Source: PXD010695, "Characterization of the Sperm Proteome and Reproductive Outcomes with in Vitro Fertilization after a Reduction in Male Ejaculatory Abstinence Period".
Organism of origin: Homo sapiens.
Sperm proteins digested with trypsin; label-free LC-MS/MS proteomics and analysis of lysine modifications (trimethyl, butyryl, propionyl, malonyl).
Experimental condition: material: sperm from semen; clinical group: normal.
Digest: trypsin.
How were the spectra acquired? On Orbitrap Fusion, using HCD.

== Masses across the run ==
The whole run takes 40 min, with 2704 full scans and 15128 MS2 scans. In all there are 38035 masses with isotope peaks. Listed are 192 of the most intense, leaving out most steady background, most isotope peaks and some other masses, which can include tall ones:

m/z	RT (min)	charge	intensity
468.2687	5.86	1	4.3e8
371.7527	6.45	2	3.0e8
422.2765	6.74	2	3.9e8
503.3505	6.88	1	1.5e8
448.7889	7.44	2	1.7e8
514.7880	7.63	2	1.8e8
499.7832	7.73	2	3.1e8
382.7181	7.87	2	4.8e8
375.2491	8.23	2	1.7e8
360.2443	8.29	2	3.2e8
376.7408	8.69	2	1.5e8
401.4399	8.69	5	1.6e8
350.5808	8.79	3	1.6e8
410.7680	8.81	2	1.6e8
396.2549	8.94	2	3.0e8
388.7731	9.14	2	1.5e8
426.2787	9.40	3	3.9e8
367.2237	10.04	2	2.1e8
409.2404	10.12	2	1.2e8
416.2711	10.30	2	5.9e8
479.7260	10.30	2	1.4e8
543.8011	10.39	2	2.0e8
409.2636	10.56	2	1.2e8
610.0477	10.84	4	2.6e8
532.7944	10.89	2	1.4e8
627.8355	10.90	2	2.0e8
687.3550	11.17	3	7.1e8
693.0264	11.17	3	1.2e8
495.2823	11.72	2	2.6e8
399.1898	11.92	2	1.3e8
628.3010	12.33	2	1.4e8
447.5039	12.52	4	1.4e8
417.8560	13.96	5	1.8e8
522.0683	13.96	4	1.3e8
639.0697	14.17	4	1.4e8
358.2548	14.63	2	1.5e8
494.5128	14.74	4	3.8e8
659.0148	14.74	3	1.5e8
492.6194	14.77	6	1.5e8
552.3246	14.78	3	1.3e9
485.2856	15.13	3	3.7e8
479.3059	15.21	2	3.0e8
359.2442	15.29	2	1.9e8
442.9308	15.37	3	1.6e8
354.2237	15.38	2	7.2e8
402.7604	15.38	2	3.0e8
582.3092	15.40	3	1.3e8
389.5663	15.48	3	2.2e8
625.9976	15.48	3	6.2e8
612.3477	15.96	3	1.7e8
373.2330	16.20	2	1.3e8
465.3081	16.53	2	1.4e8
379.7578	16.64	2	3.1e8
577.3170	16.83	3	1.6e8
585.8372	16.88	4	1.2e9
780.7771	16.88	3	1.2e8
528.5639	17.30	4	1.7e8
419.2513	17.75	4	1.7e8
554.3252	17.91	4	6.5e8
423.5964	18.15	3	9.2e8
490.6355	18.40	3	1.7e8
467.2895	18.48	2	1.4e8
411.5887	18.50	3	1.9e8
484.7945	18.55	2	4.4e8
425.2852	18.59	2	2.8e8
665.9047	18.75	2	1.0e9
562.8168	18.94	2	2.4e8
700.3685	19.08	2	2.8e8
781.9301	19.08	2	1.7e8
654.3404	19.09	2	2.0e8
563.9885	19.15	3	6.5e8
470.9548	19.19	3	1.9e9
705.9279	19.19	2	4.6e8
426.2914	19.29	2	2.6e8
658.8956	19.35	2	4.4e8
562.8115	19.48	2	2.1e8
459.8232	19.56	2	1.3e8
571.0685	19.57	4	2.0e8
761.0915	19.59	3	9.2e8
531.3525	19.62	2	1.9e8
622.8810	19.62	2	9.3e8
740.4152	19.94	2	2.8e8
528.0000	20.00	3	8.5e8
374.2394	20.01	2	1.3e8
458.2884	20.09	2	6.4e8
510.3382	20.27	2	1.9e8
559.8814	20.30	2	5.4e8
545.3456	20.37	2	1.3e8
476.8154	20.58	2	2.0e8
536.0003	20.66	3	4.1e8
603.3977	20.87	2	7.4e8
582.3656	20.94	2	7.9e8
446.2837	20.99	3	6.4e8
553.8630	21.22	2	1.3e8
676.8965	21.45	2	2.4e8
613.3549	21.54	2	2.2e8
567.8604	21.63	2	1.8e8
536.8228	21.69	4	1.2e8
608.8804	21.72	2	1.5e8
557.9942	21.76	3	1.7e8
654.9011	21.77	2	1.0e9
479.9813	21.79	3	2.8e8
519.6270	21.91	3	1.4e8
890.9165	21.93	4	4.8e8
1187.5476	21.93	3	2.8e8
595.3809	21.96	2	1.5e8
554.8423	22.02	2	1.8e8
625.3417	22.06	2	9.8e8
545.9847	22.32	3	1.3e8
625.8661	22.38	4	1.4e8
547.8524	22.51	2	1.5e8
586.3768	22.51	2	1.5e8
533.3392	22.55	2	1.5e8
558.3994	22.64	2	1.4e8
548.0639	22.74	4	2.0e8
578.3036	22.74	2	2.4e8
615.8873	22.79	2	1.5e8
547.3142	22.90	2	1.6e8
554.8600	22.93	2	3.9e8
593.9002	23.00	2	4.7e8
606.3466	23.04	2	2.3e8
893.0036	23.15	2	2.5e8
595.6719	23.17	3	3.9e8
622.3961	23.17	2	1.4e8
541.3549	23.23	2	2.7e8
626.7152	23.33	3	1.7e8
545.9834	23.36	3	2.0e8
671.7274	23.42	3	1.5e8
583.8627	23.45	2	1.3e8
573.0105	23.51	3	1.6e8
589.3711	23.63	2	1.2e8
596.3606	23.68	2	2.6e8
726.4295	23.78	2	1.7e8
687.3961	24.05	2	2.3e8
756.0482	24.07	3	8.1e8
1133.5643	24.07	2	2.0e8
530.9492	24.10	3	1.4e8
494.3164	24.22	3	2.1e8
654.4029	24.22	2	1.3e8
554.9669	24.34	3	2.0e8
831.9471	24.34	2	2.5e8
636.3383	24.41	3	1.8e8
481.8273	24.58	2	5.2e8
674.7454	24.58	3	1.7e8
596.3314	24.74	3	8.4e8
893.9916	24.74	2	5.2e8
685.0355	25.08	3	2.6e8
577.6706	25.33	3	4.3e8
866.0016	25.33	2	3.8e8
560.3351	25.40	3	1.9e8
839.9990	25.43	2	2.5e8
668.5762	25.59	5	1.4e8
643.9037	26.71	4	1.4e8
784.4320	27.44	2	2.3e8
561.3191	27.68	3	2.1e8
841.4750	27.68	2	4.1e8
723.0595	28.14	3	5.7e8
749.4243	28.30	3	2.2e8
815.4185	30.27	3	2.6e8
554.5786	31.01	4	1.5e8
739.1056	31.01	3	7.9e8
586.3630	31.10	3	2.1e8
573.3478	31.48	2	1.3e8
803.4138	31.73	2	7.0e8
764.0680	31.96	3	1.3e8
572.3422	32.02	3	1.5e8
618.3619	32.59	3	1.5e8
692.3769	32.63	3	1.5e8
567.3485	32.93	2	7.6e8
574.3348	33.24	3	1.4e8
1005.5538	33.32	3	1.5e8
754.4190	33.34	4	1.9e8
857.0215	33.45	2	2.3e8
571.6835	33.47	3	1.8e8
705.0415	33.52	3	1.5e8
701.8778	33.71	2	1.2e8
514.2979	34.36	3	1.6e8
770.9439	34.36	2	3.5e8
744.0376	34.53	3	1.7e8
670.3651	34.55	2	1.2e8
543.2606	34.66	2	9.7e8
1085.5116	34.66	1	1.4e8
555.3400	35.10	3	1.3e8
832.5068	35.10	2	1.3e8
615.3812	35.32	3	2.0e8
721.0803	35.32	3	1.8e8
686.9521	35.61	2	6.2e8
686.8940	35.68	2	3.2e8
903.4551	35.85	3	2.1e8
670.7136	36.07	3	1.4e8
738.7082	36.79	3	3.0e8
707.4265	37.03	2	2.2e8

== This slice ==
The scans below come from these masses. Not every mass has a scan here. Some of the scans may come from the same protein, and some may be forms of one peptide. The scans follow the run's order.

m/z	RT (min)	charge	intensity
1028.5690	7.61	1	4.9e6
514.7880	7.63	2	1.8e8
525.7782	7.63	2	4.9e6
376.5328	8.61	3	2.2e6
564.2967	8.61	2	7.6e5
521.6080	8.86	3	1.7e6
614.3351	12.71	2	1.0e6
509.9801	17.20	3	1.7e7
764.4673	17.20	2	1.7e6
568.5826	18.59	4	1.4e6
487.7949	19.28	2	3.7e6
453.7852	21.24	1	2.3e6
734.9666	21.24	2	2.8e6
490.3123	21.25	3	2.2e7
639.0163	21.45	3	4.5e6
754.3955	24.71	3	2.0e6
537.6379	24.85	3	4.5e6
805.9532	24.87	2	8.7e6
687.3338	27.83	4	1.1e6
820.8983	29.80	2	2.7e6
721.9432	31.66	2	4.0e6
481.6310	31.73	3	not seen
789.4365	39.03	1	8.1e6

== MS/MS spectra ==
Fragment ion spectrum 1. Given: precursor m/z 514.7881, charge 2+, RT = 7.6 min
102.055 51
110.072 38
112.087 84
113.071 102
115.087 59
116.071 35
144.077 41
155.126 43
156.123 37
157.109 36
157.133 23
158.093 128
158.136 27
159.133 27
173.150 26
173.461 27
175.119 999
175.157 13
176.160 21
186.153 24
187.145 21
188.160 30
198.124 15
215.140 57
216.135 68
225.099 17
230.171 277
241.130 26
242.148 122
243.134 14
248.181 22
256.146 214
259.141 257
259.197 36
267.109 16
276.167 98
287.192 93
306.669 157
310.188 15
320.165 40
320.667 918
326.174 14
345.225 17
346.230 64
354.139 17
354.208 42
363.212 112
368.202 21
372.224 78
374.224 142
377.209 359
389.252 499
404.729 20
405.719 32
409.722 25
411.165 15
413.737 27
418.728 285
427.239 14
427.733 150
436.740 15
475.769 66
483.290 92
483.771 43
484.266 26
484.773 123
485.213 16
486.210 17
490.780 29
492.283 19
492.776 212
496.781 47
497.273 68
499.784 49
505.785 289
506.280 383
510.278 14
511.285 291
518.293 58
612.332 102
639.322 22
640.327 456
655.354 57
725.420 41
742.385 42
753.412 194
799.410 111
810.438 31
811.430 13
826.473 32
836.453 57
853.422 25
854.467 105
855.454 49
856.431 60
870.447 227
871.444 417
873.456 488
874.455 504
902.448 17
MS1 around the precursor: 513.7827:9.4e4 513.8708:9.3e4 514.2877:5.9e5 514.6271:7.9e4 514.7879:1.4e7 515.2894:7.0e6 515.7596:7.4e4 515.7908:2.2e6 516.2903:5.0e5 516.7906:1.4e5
Assignments:
175.119  y1
276.167  y2
389.252  y3
518.293  y4
655.354  y5
742.385  y6
287.192  b1
374.224  b2
511.285  b3
640.327  b4
320.667  b4²⁺
753.412  b5
377.209  b5²⁺
854.467  b6
427.733  b6²⁺
157.109  y1-H2O
158.093  y1-NH3
259.141  y2-NH3
372.224  y3-NH3
368.202  b5-H2O²⁺
836.453  b6-H2O
418.728  b6-H2O²⁺
259.197  a1
346.230  a2
483.290  a3
612.332  a4
725.420  a5
505.785  precursor-H2O²⁺
506.280  precursor-NH3²⁺
187.145  internal-LT-CO
215.140  internal-LT
225.099  internal-SH
243.134  internal-EL
267.109  internal-HE
354.139  internal-SHE
102.055  E immonium
110.072  H immonium
112.087  R-NH3 immonium
230.171  whole tag
Shortlist:
* [TMT6plex]-GSHELTR	0.99

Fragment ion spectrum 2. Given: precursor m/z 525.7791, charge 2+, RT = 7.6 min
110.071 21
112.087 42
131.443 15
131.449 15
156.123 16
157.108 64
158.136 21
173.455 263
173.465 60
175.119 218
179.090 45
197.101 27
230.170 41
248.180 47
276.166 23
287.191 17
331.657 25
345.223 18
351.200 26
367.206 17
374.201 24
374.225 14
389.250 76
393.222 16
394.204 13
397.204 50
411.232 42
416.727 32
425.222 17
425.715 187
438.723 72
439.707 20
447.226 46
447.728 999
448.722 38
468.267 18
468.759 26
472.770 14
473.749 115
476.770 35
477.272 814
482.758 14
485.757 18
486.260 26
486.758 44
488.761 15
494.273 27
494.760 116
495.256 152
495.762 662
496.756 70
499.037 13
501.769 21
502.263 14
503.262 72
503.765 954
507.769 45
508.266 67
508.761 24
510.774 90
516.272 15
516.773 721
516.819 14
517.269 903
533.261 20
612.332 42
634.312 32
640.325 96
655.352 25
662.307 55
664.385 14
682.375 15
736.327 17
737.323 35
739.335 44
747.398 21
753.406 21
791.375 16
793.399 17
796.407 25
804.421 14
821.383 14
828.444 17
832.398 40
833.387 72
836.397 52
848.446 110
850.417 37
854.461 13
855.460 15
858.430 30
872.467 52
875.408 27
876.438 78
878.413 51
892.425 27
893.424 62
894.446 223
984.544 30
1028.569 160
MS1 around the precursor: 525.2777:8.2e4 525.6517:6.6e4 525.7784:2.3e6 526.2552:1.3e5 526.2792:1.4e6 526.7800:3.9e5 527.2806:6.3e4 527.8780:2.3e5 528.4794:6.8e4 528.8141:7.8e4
Assignments:
175.119  y1
276.166  y2
389.250  y3
287.191  b1
374.225  b2
662.307  b4
331.657  b4²⁺
876.438  b6
438.723  b6²⁺
157.108  y1-H2O
858.430  b6-H2O
634.312  a4
848.446  a6
516.773  precursor-H2O²⁺
517.269  precursor-NH3²⁺
110.071  H immonium
112.087  R-NH3 immonium
230.170  whole tag
Shortlist:
* [TMT6plex]-GSHELTR with a sodium ion in place of a proton (+21.982 Da) (unlocalised)	0.35
* something unlisted	0.65

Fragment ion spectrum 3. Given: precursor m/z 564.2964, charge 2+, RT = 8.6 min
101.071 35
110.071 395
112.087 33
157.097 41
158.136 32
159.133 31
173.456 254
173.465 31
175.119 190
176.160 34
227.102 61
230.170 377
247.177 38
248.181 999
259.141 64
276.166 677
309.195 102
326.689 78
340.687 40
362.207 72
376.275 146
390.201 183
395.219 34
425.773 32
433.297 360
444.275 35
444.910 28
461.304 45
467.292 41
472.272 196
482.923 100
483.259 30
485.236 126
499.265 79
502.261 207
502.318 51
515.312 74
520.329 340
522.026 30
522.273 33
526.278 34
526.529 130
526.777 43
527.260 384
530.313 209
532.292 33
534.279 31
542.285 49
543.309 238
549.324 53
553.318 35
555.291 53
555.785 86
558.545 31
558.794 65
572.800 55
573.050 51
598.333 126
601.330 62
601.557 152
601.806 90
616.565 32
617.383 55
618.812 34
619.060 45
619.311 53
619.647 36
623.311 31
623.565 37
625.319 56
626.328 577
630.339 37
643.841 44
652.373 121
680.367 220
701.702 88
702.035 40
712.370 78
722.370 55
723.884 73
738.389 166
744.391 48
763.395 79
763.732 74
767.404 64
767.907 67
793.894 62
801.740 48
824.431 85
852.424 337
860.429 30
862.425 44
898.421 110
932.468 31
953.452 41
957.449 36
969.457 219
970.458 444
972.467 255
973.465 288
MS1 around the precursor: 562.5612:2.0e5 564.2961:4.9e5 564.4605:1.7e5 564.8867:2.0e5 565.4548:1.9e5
Assignments:
175.119  y1
276.166  y2
502.261  y4
601.330  y5
738.389  y6
390.201  b1
527.260  b2
626.328  b3
852.424  b5
259.141  y2-NH3
485.236  y4-NH3
362.207  a1
499.265  a2
598.333  a3
824.431  a5
555.291  precursor-H2O²⁺
555.785  precursor-NH3²⁺
110.071  H immonium
112.087  R-NH3 immonium
230.170  whole tag
Shortlist:
* [TMT6plex]-C[Carbamidomethyl]HVPETR	0.95

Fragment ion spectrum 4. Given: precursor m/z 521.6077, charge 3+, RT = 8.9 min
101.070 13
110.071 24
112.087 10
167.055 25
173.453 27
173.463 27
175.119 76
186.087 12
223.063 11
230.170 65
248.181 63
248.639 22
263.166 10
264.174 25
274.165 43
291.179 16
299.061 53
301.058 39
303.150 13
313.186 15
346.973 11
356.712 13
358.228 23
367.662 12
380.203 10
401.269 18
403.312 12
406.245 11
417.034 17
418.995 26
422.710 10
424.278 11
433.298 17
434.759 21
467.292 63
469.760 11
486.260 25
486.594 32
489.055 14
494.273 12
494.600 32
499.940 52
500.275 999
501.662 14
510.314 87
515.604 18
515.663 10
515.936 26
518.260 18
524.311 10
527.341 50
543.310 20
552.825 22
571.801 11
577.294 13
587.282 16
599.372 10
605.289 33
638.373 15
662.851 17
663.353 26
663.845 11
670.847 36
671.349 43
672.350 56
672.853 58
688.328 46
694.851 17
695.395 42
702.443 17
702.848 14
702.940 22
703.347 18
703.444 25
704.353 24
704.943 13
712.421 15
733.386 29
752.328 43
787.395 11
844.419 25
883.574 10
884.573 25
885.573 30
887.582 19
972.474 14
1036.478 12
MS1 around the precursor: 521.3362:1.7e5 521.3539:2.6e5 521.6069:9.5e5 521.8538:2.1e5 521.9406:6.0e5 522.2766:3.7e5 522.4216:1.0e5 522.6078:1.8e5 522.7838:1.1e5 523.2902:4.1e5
Assignments:
175.119  y1
527.341  y4
264.174  y4²⁺
712.421  y6
356.712  y6²⁺
406.245  y7²⁺
358.228  b1
518.260  b2
605.289  b3
752.328  b4
1036.478  b7
694.851  b10²⁺
510.314  y4-NH3
638.373  y5-NH3
695.395  y6-NH3
587.282  b3-H2O
688.328  b4-CH4SO
787.395  b5-CH4SO
844.419  b6-CH4SO
972.474  b7-CH4SO
577.294  a3
500.275  precursor-CH4SO³⁺
515.604  precursor-H2O³⁺
515.936  precursor-NH3³⁺
101.070  Q immonium
112.087  R-NH3 immonium
230.170  whole tag
Shortlist:
* [TMT6plex]-QC[Carbamidomethyl]SM[Oxidation]VGQPVRR	0.99

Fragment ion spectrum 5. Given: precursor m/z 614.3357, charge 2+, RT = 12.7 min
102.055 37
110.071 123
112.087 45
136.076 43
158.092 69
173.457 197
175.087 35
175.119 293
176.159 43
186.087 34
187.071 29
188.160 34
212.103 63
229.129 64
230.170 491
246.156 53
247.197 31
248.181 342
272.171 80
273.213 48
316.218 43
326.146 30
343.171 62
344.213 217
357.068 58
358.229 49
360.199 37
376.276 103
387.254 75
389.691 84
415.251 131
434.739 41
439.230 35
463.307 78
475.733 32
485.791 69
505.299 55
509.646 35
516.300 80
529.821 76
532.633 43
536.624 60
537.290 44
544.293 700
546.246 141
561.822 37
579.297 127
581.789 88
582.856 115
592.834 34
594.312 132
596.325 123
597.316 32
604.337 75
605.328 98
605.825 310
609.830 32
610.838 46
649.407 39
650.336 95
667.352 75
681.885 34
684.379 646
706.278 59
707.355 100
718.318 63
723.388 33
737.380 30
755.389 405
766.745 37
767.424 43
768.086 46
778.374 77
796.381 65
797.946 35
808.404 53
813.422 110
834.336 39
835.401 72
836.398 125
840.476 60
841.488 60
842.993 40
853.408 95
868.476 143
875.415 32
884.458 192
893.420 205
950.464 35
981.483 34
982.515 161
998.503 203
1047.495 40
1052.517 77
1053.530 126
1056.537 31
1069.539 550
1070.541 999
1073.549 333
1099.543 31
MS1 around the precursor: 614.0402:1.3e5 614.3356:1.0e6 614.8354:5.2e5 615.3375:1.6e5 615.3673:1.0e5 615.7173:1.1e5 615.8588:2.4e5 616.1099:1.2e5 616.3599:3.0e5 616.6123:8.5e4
Assignments:
175.119  y1
246.156  y2
360.199  y3
684.379  y6
813.422  y7
884.458  y8
344.213  b1
415.251  b2
544.293  b3
755.389  b5
868.476  b6
982.515  b7
158.092  y1-NH3
229.129  y2-NH3
343.171  y3-NH3
667.352  y6-NH3
737.380  b5-H2O
316.218  a1
387.254  a2
516.300  a3
840.476  a6
605.328  precursor-H2O²⁺
605.825  precursor-NH3²⁺
439.230  internal-PNIN
102.055  E immonium
112.087  R-NH3 immonium
230.170  whole tag
Shortlist:
* [TMT6plex]-NAEPNINAR	0.99

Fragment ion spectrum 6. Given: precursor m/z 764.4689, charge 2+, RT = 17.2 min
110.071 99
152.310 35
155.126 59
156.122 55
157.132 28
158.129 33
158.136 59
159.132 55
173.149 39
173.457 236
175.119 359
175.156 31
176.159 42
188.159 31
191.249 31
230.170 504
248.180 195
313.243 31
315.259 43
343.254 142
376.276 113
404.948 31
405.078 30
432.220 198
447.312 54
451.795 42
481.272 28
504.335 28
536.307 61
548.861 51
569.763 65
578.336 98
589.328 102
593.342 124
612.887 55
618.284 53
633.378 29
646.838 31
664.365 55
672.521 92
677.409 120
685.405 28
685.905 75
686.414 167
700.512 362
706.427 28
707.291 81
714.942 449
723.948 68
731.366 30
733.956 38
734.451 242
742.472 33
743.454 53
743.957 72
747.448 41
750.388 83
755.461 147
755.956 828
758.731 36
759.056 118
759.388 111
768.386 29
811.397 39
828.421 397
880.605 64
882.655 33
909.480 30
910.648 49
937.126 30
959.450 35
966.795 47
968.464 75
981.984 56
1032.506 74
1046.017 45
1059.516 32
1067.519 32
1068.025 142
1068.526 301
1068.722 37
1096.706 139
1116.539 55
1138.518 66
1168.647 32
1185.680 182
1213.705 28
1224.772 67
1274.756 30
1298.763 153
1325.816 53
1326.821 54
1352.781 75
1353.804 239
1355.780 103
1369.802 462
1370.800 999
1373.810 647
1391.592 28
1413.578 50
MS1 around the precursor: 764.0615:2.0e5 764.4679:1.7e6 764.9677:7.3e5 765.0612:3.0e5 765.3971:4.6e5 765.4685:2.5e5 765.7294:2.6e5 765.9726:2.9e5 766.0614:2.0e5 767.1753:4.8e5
Assignments:
175.119  y1
432.220  y3
618.284  y5
731.366  y6
828.421  y7
1185.680  y8
593.342  y8²⁺
343.254  b1
700.512  b2
910.648  b4
1096.706  b6
548.861  b6²⁺
1224.772  b7
612.887  b7²⁺
1353.804  b8
677.409  b8²⁺
811.397  y7-NH3
1168.647  y8-NH3
447.312  b4-NH3²⁺
315.259  a1
672.521  a2
882.655  a4
1068.722  a6
1325.816  a8
755.461  precursor-H2O²⁺
755.956  precursor-NH3²⁺
230.170  whole tag
1326.821  a8 isotope
Shortlist:
* [TMT6plex]-LK[TMT6plex]PLGEQER	0.99

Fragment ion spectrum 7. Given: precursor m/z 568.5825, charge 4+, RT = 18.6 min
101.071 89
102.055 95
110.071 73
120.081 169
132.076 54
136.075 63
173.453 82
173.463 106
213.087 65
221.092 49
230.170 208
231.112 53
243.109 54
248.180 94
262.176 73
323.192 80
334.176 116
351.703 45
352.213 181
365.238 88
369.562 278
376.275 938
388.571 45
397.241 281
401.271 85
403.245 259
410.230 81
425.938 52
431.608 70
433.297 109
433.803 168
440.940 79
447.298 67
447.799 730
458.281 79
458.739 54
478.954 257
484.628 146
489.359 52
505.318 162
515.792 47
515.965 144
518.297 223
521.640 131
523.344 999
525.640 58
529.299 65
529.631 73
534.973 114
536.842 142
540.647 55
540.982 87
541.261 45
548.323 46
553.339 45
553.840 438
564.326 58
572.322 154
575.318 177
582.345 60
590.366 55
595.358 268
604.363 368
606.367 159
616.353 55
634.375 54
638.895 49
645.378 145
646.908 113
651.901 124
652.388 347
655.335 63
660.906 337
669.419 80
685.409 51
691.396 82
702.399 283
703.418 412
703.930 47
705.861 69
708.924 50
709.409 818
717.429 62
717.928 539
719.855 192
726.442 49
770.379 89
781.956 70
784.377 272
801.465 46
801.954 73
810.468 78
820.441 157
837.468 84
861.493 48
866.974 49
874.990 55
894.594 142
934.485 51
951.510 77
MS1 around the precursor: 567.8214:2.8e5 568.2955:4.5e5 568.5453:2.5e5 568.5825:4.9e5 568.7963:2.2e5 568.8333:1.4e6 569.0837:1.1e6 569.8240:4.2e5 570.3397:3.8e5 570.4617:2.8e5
Assignments:
376.275  y1
523.344  y2
262.176  y2²⁺
652.388  y3
709.409  y4
837.468  y5
951.510  y6
894.594  b4
447.799  b4²⁺
553.840  b6²⁺
369.562  b6³⁺
604.363  b7²⁺
403.245  b7³⁺
660.906  b8²⁺
440.940  b8³⁺
717.928  b9²⁺
478.954  b9³⁺
781.956  b10²⁺
521.640  b10³⁺
810.468  b11²⁺
540.647  b11³⁺
874.990  b12²⁺
634.375  y3-H2O
691.396  y4-H2O
820.441  y5-NH3
410.230  y5-H2O²⁺
934.485  y6-NH3
595.358  b7-H2O²⁺
651.901  b8-H2O²⁺
708.924  b9-H2O²⁺
801.465  b11-H2O²⁺
801.954  b11-NH3²⁺
564.326  precursor-NH3⁴⁺
213.087  internal-PD
243.109  internal-NQ
541.261  internal-PDTLN
101.071  Q immonium
102.055  E immonium
110.071  H immonium
120.081  F immonium
230.170  whole tag
540.982  b11³⁺ isotope
Shortlist:
* [TMT6plex]-K[TMT6plex]LGHPDTLNQGEFK[TMT6plex]	0.99

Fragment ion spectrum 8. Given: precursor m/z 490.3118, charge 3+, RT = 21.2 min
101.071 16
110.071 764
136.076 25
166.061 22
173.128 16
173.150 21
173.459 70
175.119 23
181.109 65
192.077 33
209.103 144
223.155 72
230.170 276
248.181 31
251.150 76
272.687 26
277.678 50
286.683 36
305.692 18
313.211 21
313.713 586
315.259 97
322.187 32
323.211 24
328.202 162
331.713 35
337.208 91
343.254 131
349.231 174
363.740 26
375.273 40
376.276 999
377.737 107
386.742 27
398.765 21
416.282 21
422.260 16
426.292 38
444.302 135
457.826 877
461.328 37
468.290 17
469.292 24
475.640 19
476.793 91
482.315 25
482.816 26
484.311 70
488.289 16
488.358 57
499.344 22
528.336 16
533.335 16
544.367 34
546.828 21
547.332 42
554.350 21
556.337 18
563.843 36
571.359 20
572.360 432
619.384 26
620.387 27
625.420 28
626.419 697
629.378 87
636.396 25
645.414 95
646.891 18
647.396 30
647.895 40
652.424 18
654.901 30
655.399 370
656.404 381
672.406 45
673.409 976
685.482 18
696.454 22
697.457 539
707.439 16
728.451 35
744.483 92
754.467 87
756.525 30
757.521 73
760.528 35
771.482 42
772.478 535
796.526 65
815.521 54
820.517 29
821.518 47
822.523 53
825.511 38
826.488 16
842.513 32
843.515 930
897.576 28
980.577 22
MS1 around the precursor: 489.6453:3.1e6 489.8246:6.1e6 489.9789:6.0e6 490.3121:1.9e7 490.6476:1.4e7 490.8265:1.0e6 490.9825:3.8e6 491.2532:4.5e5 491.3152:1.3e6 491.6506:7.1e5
Assignments:
376.276  y1
626.419  y3
313.713  y3²⁺
697.457  y4
349.231  y4²⁺
796.526  y5
398.765  y5²⁺
897.576  y6
563.843  y8²⁺
343.254  b1
444.302  b2
572.360  b3
673.409  b4
772.478  b5
843.515  b6
980.577  b7
547.332  b8²⁺
426.292  b2-H2O
554.350  b3-H2O
655.399  b4-H2O
754.467  b5-H2O
825.511  b6-H2O
826.488  b6-NH3
315.259  a1
544.367  a3
645.414  a4
744.483  a5
815.521  a6
484.311  precursor-H2O³⁺
181.109  internal-AH-CO
209.103  internal-AH
223.155  internal-HL-CO
251.150  internal-HL
322.187  internal-AHL
101.071  Q immonium
110.071  H immonium
230.170  whole tag
Shortlist:
* [TMT6plex]-LTQTVAHLK[TMT6plex]	0.99

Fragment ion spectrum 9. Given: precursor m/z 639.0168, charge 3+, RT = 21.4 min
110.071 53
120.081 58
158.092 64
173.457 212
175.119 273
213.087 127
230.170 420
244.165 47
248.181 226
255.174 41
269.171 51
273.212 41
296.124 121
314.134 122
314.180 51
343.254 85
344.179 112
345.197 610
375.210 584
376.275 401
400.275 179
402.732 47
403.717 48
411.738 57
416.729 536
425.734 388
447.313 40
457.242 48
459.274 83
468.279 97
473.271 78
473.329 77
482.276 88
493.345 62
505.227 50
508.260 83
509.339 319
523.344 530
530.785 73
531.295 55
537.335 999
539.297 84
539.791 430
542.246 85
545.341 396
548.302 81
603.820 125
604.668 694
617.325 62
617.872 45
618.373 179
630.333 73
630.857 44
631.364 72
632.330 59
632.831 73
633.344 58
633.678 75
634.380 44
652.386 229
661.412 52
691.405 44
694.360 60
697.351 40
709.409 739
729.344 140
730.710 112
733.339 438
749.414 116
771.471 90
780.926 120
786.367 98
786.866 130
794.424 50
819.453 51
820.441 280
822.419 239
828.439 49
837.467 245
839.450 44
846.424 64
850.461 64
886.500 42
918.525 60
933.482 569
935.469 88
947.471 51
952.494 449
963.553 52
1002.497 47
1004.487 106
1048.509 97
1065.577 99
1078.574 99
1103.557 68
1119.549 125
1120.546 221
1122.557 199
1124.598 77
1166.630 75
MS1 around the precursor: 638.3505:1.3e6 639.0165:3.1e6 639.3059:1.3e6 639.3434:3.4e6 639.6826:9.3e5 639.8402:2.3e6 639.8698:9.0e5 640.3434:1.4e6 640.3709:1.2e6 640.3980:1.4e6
Against scan 7, the neutral mass is about 356.27 Da lighter. Recurring here: scan 7's y1, y2, y3, y4 and y5. Moved by the same mass, divided by the ion's charge: that scan's b9²⁺ to 539.791 (b8²⁺ here), b10²⁺ to 603.820 (b9²⁺ here), b11²⁺ to 632.330 (b10²⁺ here).
Assignments:
376.275  y1
523.344  y2
652.386  y3
709.409  y4
837.467  y5
952.494  y6
1065.577  y7
1166.630  y8
343.254  b1
400.275  b2
537.335  b3
269.171  b3²⁺
749.414  b5
375.210  b5²⁺
850.461  b6
425.734  b6²⁺
963.553  b7
482.276  b7²⁺
1078.574  b8
539.791  b8²⁺
603.820  b9²⁺
632.330  b10²⁺
634.380  y3-H2O
819.453  y5-H2O
820.441  y5-NH3
935.469  y6-NH3
416.729  b6-H2O²⁺
473.271  b7-H2O²⁺
530.785  b8-H2O²⁺
509.339  a3
633.344  precursor-NH3³⁺
213.087  internal-PD
296.124  internal-PDT-H2O
314.134  internal-PDT
542.246  internal-PDTLN[Deamidated]
110.071  H immonium
120.081  F immonium
230.170  whole tag
632.831  b10²⁺ isotope
633.678  precursor-NH3³⁺ isotope
Shortlist:
* [TMT6plex]-LGHPDTLN[Deamidated]QGEFK[TMT6plex]	0.99

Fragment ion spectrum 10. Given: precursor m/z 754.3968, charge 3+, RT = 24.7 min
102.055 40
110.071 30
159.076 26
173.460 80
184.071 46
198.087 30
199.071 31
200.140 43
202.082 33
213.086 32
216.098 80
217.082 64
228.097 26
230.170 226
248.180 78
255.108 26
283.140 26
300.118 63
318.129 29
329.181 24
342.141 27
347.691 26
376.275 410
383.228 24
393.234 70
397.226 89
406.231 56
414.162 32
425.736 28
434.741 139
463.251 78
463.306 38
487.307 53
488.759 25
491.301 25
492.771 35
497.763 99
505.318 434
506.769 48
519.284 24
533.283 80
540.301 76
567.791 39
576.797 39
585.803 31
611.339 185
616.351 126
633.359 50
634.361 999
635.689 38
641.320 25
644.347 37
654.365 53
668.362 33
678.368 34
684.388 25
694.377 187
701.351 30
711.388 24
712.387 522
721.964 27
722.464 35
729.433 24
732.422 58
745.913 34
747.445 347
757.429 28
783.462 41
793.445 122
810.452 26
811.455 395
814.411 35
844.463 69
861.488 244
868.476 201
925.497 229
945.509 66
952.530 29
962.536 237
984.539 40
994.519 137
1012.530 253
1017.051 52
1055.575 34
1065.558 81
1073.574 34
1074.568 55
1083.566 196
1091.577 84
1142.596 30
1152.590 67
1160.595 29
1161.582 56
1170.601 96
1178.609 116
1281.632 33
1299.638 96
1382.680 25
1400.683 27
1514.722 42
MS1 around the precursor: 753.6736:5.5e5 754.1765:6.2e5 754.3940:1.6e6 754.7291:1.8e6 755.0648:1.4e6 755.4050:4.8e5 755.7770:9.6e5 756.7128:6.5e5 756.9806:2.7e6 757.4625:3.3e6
Assignments:
376.275  y1
505.318  y2
634.361  y3
747.445  y4
861.488  y5
962.536  y6
1091.577  y7
1178.609  y8
393.234  b1
540.301  b2
611.339  b3
712.387  b4
811.455  b5
868.476  b6
925.497  b7
1012.530  b8
1083.566  b9
1170.601  b10
1299.638  b11
1400.683  b12
1514.722  b13
487.307  y2-H2O
616.351  y3-H2O
729.433  y4-H2O
844.463  y5-NH3
945.509  y6-NH3
1073.574  y7-H2O
1160.595  y8-H2O
1161.582  y8-NH3
694.377  b4-H2O
793.445  b5-H2O
994.519  b8-H2O
1065.558  b9-H2O
1152.590  b10-H2O
1281.632  b11-H2O
1382.680  b12-H2O
684.388  a4
783.462  a5
984.539  a8
1055.575  a9
1142.596  a10
159.076  internal-SA
184.071  internal-GGS-H2O
198.087  internal-TN-H2O
199.071  internal-SE-H2O
202.082  internal-GGS
216.098  internal-TN
217.082  internal-SE
300.118  internal-SET-H2O
318.129  internal-SET
329.181  internal-TNI
102.055  E immonium
230.170  whole tag
Shortlist:
* [TMT6plex]-YFATVGGSASETNIEEK[TMT6plex]	0.99

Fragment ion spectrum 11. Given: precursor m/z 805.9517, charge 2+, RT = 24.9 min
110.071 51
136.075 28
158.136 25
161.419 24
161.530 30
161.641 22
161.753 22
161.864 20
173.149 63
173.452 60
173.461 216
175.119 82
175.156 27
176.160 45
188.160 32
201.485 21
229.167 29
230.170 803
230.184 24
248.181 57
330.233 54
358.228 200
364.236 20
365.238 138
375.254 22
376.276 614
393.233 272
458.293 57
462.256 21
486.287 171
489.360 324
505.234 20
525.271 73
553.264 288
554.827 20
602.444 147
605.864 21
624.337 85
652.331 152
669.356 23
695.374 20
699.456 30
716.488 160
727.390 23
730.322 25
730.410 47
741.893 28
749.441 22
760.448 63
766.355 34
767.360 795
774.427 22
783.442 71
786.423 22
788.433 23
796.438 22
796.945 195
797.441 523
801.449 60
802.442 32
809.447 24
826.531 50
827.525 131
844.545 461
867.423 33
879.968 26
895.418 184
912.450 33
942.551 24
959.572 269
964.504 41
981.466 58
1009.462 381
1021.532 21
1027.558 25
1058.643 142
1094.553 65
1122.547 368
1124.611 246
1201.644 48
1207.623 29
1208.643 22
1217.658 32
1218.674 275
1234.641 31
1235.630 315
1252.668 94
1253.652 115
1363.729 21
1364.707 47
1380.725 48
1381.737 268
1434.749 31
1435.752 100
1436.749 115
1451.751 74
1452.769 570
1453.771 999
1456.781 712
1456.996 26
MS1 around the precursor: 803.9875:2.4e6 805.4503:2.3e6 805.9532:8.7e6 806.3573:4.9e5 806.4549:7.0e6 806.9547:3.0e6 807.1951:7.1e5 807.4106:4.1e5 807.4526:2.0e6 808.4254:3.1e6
Assignments:
376.276  y1
489.360  y2
602.444  y3
716.488  y4
844.545  y5
959.572  y6
1058.643  y7
1218.674  y8
393.233  b1
553.264  b2
652.331  b3
767.360  b4
895.418  b5
1009.462  b6
1122.547  b7
1235.630  b8
699.456  y4-NH3
827.525  y5-NH3
942.551  y6-NH3
1201.644  y8-NH3
365.238  a1
525.271  a2
624.337  a3
867.423  a5
981.466  a6
1094.553  a7
796.945  precursor-H2O²⁺
797.441  precursor-NH3²⁺
136.075  Y immonium
230.170  whole tag
Shortlist:
* [TMT6plex]-YC[Carbamidomethyl]VDQNLLK[TMT6plex]	0.99

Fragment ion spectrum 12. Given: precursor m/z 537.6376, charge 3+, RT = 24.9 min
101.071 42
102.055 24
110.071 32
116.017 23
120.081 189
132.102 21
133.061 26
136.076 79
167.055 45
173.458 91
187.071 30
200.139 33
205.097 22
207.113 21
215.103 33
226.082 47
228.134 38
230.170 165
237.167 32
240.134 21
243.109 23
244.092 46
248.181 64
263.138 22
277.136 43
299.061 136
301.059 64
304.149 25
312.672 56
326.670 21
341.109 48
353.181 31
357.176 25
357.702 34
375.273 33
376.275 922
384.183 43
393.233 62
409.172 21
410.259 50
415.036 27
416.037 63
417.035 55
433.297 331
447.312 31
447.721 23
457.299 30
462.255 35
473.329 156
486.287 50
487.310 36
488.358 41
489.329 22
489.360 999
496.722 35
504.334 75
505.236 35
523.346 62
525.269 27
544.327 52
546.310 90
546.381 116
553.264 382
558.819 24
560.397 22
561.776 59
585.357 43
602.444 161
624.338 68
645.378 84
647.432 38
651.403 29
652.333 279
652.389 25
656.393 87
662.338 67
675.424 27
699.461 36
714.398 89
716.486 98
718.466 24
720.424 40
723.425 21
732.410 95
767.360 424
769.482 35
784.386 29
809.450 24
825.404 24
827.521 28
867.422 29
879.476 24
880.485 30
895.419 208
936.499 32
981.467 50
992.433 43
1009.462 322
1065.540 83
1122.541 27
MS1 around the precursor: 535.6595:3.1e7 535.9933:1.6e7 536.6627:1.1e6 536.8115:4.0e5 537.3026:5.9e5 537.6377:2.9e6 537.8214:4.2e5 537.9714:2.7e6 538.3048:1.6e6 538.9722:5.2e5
The same neutral mass as scan 11, at another charge and at about the same time. The peaks in common include that scan's b4, b5, b6, b7, y1, y2, y3 and y4.
Assignments:
376.275  y1
489.360  y2
602.444  y3
716.486  y4
393.233  b1
553.264  b2
652.333  b3
767.360  b4
895.419  b5
1009.462  b6
1122.541  b7
699.461  y4-NH3
827.521  y5-NH3
992.433  b6-NH3
525.269  a2
624.338  a3
867.422  a5
981.467  a6
200.139  internal-NL-CO
215.103  internal-VD
228.134  internal-NL
243.109  internal-QN
244.092  internal-DQ
101.071  Q immonium
136.076  Y immonium
230.170  whole tag
Shortlist:
* [TMT6plex]-YC[Carbamidomethyl]VDQNLLK[TMT6plex]	0.99

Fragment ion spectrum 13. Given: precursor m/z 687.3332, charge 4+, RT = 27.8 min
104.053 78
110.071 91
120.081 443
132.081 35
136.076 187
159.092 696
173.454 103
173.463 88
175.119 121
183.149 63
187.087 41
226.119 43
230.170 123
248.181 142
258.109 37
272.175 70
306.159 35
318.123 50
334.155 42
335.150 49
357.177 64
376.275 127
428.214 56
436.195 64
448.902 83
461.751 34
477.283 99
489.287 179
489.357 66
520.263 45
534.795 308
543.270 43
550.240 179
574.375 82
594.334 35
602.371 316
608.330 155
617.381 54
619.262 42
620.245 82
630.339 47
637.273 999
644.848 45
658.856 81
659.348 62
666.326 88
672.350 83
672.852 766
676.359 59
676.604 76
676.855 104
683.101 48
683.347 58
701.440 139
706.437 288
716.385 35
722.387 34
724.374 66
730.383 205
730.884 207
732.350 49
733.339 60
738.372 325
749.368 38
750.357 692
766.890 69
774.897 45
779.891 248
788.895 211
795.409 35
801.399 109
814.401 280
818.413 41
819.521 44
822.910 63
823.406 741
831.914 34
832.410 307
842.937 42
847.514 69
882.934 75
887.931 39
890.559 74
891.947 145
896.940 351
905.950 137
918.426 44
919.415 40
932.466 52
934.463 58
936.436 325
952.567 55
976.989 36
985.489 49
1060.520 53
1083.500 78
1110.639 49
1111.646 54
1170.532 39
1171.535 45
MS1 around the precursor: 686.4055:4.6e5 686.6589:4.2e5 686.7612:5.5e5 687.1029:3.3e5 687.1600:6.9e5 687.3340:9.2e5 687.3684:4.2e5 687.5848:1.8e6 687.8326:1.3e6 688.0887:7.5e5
Assignments:
175.119  y1
335.150  y2
436.195  y3
550.240  y4
637.273  y5
750.357  y6
936.436  y7
1083.500  y8
1170.532  y9
477.283  b4²⁺
534.795  b5²⁺
608.330  b6²⁺
672.852  b7²⁺
448.902  b7³⁺
738.372  b8²⁺
788.895  b9²⁺
832.410  b10²⁺
905.950  b11²⁺
666.326  b12³⁺
318.123  y2-NH3
619.262  y5-H2O
620.245  y5-NH3
732.350  y6-H2O
918.426  y7-H2O
919.415  y7-NH3
779.891  b9-H2O²⁺
823.406  b10-H2O²⁺
896.940  b11-H2O²⁺
306.159  internal-FW-CO
334.155  internal-FW
104.053  M immonium
110.071  H immonium
120.081  F immonium
159.092  W immonium
230.170  whole tag
1171.535  y9 isotope
Shortlist:
* [TMT6plex]-K[TMT6plex]HNDDFEMTSFWLSNTC[Carbamidomethyl]R	0.99

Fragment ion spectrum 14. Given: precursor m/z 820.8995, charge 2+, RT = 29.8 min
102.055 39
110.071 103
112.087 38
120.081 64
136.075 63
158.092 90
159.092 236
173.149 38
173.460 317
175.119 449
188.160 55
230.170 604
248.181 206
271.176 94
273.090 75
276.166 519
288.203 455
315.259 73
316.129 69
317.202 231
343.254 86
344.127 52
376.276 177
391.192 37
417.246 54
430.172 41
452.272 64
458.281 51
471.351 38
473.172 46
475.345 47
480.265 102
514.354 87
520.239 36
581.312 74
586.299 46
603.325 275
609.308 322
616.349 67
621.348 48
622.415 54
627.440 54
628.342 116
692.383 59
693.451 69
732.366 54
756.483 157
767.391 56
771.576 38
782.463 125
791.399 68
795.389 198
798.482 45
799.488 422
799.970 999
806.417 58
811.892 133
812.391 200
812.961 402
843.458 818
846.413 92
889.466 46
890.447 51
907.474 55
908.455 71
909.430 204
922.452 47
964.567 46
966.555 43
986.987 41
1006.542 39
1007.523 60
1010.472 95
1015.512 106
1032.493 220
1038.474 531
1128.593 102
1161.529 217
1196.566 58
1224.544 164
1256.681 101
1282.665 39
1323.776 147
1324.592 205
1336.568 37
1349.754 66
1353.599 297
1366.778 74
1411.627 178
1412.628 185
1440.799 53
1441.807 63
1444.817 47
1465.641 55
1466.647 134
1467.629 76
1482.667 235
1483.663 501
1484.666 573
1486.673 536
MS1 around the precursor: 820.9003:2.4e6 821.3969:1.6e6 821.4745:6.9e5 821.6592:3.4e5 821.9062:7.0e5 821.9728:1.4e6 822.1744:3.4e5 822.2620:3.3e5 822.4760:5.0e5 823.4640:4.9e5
Assignments:
175.119  y1
288.203  y2
417.246  y3
603.325  y4
732.366  y5
846.413  y6
1032.493  y7
1161.529  y8
1324.592  y9
317.202  b1
480.265  b2
609.308  b3
795.389  b4
909.430  b5
1038.474  b6
1224.544  b7
1353.599  b8
158.092  y1-NH3
271.176  y2-NH3
586.299  y4-NH3
1336.568  b8-NH3
452.272  a2
581.312  a3
767.391  a4
1010.472  a6
811.892  precursor-H2O²⁺
812.391  precursor-NH3²⁺
430.172  internal-EWN
102.055  E immonium
112.087  R-NH3 immonium
136.075  Y immonium
159.092  W immonium
230.170  whole tag
Shortlist:
* [TMT6plex]-SYEWNEWELR	0.99

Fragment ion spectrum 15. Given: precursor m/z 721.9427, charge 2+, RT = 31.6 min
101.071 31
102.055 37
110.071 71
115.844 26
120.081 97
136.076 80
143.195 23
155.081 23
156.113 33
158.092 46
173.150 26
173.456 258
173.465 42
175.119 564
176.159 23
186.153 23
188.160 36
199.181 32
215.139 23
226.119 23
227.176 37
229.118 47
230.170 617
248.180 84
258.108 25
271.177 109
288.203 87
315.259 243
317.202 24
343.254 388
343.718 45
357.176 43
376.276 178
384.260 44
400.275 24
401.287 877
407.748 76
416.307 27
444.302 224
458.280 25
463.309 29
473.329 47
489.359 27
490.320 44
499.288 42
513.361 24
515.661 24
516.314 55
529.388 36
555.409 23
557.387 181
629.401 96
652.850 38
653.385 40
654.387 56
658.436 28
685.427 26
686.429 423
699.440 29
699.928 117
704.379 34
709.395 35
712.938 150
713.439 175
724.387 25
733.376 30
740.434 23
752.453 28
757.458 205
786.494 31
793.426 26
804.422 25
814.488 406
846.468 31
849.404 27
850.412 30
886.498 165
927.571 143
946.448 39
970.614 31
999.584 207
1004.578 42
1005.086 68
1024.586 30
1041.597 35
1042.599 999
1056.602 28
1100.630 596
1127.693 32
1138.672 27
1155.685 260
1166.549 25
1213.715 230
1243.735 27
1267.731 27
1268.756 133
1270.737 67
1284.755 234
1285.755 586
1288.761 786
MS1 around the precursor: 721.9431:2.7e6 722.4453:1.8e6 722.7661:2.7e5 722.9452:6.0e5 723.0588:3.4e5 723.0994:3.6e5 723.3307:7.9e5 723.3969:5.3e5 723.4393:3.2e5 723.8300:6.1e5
Assignments:
175.119  y1
288.203  y2
401.287  y3
516.314  y4
629.401  y5
757.458  y6
886.498  y7
999.584  y8
1100.630  y9
343.254  b1
444.302  b2
557.387  b3
686.429  b4
814.488  b5
927.571  b6
1042.599  b7
1155.685  b8
1268.756  b9
158.092  y1-NH3
271.177  y2-NH3
384.260  y3-NH3
499.288  y4-NH3
740.434  y6-NH3
1024.586  b7-H2O
315.259  a1
416.307  a2
529.388  a3
658.436  a4
786.494  a5
1127.693  a8
712.938  precursor-H2O²⁺
199.181  internal-LI-CO
215.139  internal-TL
227.176  internal-LI
229.118  internal-ID
258.108  internal-EQ
357.176  internal-QID
101.071  Q immonium
102.055  E immonium
230.170  whole tag
713.439  precursor-H2O²⁺ isotope
Shortlist:
* [TMT6plex]-LTLEQIDLIR	0.99

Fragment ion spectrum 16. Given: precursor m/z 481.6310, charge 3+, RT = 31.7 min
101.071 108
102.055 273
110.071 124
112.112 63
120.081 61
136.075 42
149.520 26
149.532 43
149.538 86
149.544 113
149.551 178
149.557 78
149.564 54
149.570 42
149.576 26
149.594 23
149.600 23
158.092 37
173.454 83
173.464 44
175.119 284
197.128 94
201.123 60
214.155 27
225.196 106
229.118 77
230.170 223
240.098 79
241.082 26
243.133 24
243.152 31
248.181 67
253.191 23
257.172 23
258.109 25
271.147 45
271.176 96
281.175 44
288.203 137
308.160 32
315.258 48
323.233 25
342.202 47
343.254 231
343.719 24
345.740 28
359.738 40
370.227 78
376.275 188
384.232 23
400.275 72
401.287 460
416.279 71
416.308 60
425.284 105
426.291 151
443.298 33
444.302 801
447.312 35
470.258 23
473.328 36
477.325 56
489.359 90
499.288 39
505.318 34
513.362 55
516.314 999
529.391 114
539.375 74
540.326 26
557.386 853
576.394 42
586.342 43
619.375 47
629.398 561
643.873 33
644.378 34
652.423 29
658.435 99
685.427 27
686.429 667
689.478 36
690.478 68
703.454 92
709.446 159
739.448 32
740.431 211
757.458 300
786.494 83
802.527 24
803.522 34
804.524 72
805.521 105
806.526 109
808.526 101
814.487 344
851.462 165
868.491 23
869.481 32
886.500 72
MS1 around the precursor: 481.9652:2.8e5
The same neutral mass as scan 15, in a different charge state and at about the same time. Recurring here: scan 15's b5, y1, y2, y3, y4, y5, y6 and y7.
Assignments:
175.119  y1
288.203  y2
401.287  y3
516.314  y4
629.398  y5
757.458  y6
886.500  y7
343.254  b1
444.302  b2
557.386  b3
686.429  b4
814.487  b5
158.092  y1-NH3
271.176  y2-NH3
499.288  y4-NH3
739.448  y6-H2O
740.431  y6-NH3
370.227  y6-H2O²⁺
868.491  y7-H2O
426.291  b2-H2O
539.375  b3-H2O
315.258  a1
416.308  a2
529.391  a3
658.435  a4
786.494  a5
201.123  internal-ID-CO
229.118  internal-ID
240.098  internal-EQ-H2O
243.133  internal-LE
258.109  internal-EQ
342.202  internal-IDL
470.258  internal-QIDL
101.071  Q immonium
102.055  E immonium
230.170  whole tag
Shortlist:
* [TMT6plex]-LTLEQIDLIR	0.99

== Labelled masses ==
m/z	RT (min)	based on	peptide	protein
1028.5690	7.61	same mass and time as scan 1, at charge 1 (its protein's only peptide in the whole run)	[TMT6plex]-GSHELTR	ODF2 (or a close relative) (rests on one peptide)
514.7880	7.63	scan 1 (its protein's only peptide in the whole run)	[TMT6plex]-GSHELTR	ODF2 (or a close relative) (rests on one peptide)
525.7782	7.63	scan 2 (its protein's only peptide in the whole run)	[TMT6plex]-GSHELTR and a sodium ion in place of a proton (+21.982 Da), position not fixed by the fragments (only a guess)	ODF2 (or a close relative), if the peptide is right (rests on one peptide)
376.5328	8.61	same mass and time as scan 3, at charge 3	[TMT6plex]-C[Carbamidomethyl]HVPETR	THOP1
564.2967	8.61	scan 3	[TMT6plex]-C[Carbamidomethyl]HVPETR	THOP1
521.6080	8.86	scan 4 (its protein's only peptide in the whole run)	[TMT6plex]-QC[Carbamidomethyl]SM[Oxidation]VGQPVRR	MUC6 (rests on one peptide)
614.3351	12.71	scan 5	[TMT6plex]-NAEPNINAR	MYO5B
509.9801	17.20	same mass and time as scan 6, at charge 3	[TMT6plex]-LK[TMT6plex]PLGEQER	THOP1
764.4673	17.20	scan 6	[TMT6plex]-LK[TMT6plex]PLGEQER	THOP1
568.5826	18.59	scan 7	[TMT6plex]-K[TMT6plex]LGHPDTLNQGEFK[TMT6plex]	S100A9
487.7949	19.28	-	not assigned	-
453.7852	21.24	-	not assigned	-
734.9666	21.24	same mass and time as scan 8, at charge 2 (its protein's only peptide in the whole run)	[TMT6plex]-LTQTVAHLK[TMT6plex]	ISG15 (rests on one peptide)
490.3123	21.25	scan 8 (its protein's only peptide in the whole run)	[TMT6plex]-LTQTVAHLK[TMT6plex]	ISG15 (rests on one peptide)
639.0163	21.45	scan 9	[TMT6plex]-LGHPDTLN[Deamidated]QGEFK[TMT6plex]	S100A9
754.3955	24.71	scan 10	[TMT6plex]-YFATVGGSASETNIEEK[TMT6plex]	MYO5B
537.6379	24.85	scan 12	[TMT6plex]-YC[Carbamidomethyl]VDQNLLK[TMT6plex]	THOP1
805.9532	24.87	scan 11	[TMT6plex]-YC[Carbamidomethyl]VDQNLLK[TMT6plex]	THOP1
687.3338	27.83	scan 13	[TMT6plex]-K[TMT6plex]HNDDFEMTSFWLSNTC[Carbamidomethyl]R	MYO5B
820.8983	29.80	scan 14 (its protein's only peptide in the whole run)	[TMT6plex]-SYEWNEWELR	CFAP206 (rests on one peptide)
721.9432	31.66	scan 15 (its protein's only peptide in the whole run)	[TMT6plex]-LTLEQIDLIR	DPEP2 (rests on one peptide)
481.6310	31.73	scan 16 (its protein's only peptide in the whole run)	[TMT6plex]-LTLEQIDLIR	DPEP2 (rests on one peptide)
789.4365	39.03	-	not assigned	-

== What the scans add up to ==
- Scans 3, 6, 11 and 12: 3 peptides of Thimet oligopeptidase (THOP1, P52888). These scans cover residues 231-237, 302-310 and 349-357 of its 689 residues.
- Scans 5, 10 and 13: 3 peptides of Unconventional myosin-Vb (MYO5B, Q9ULV0). These scans cover residues 179-195, 1280-1288 and 1538-1555 of its 1848 residues.
- Scans 7 and 9: 2 peptides of Protein S100-A9 (S100A9, P06702). These scans cover residues 25-38 of its 114 residues.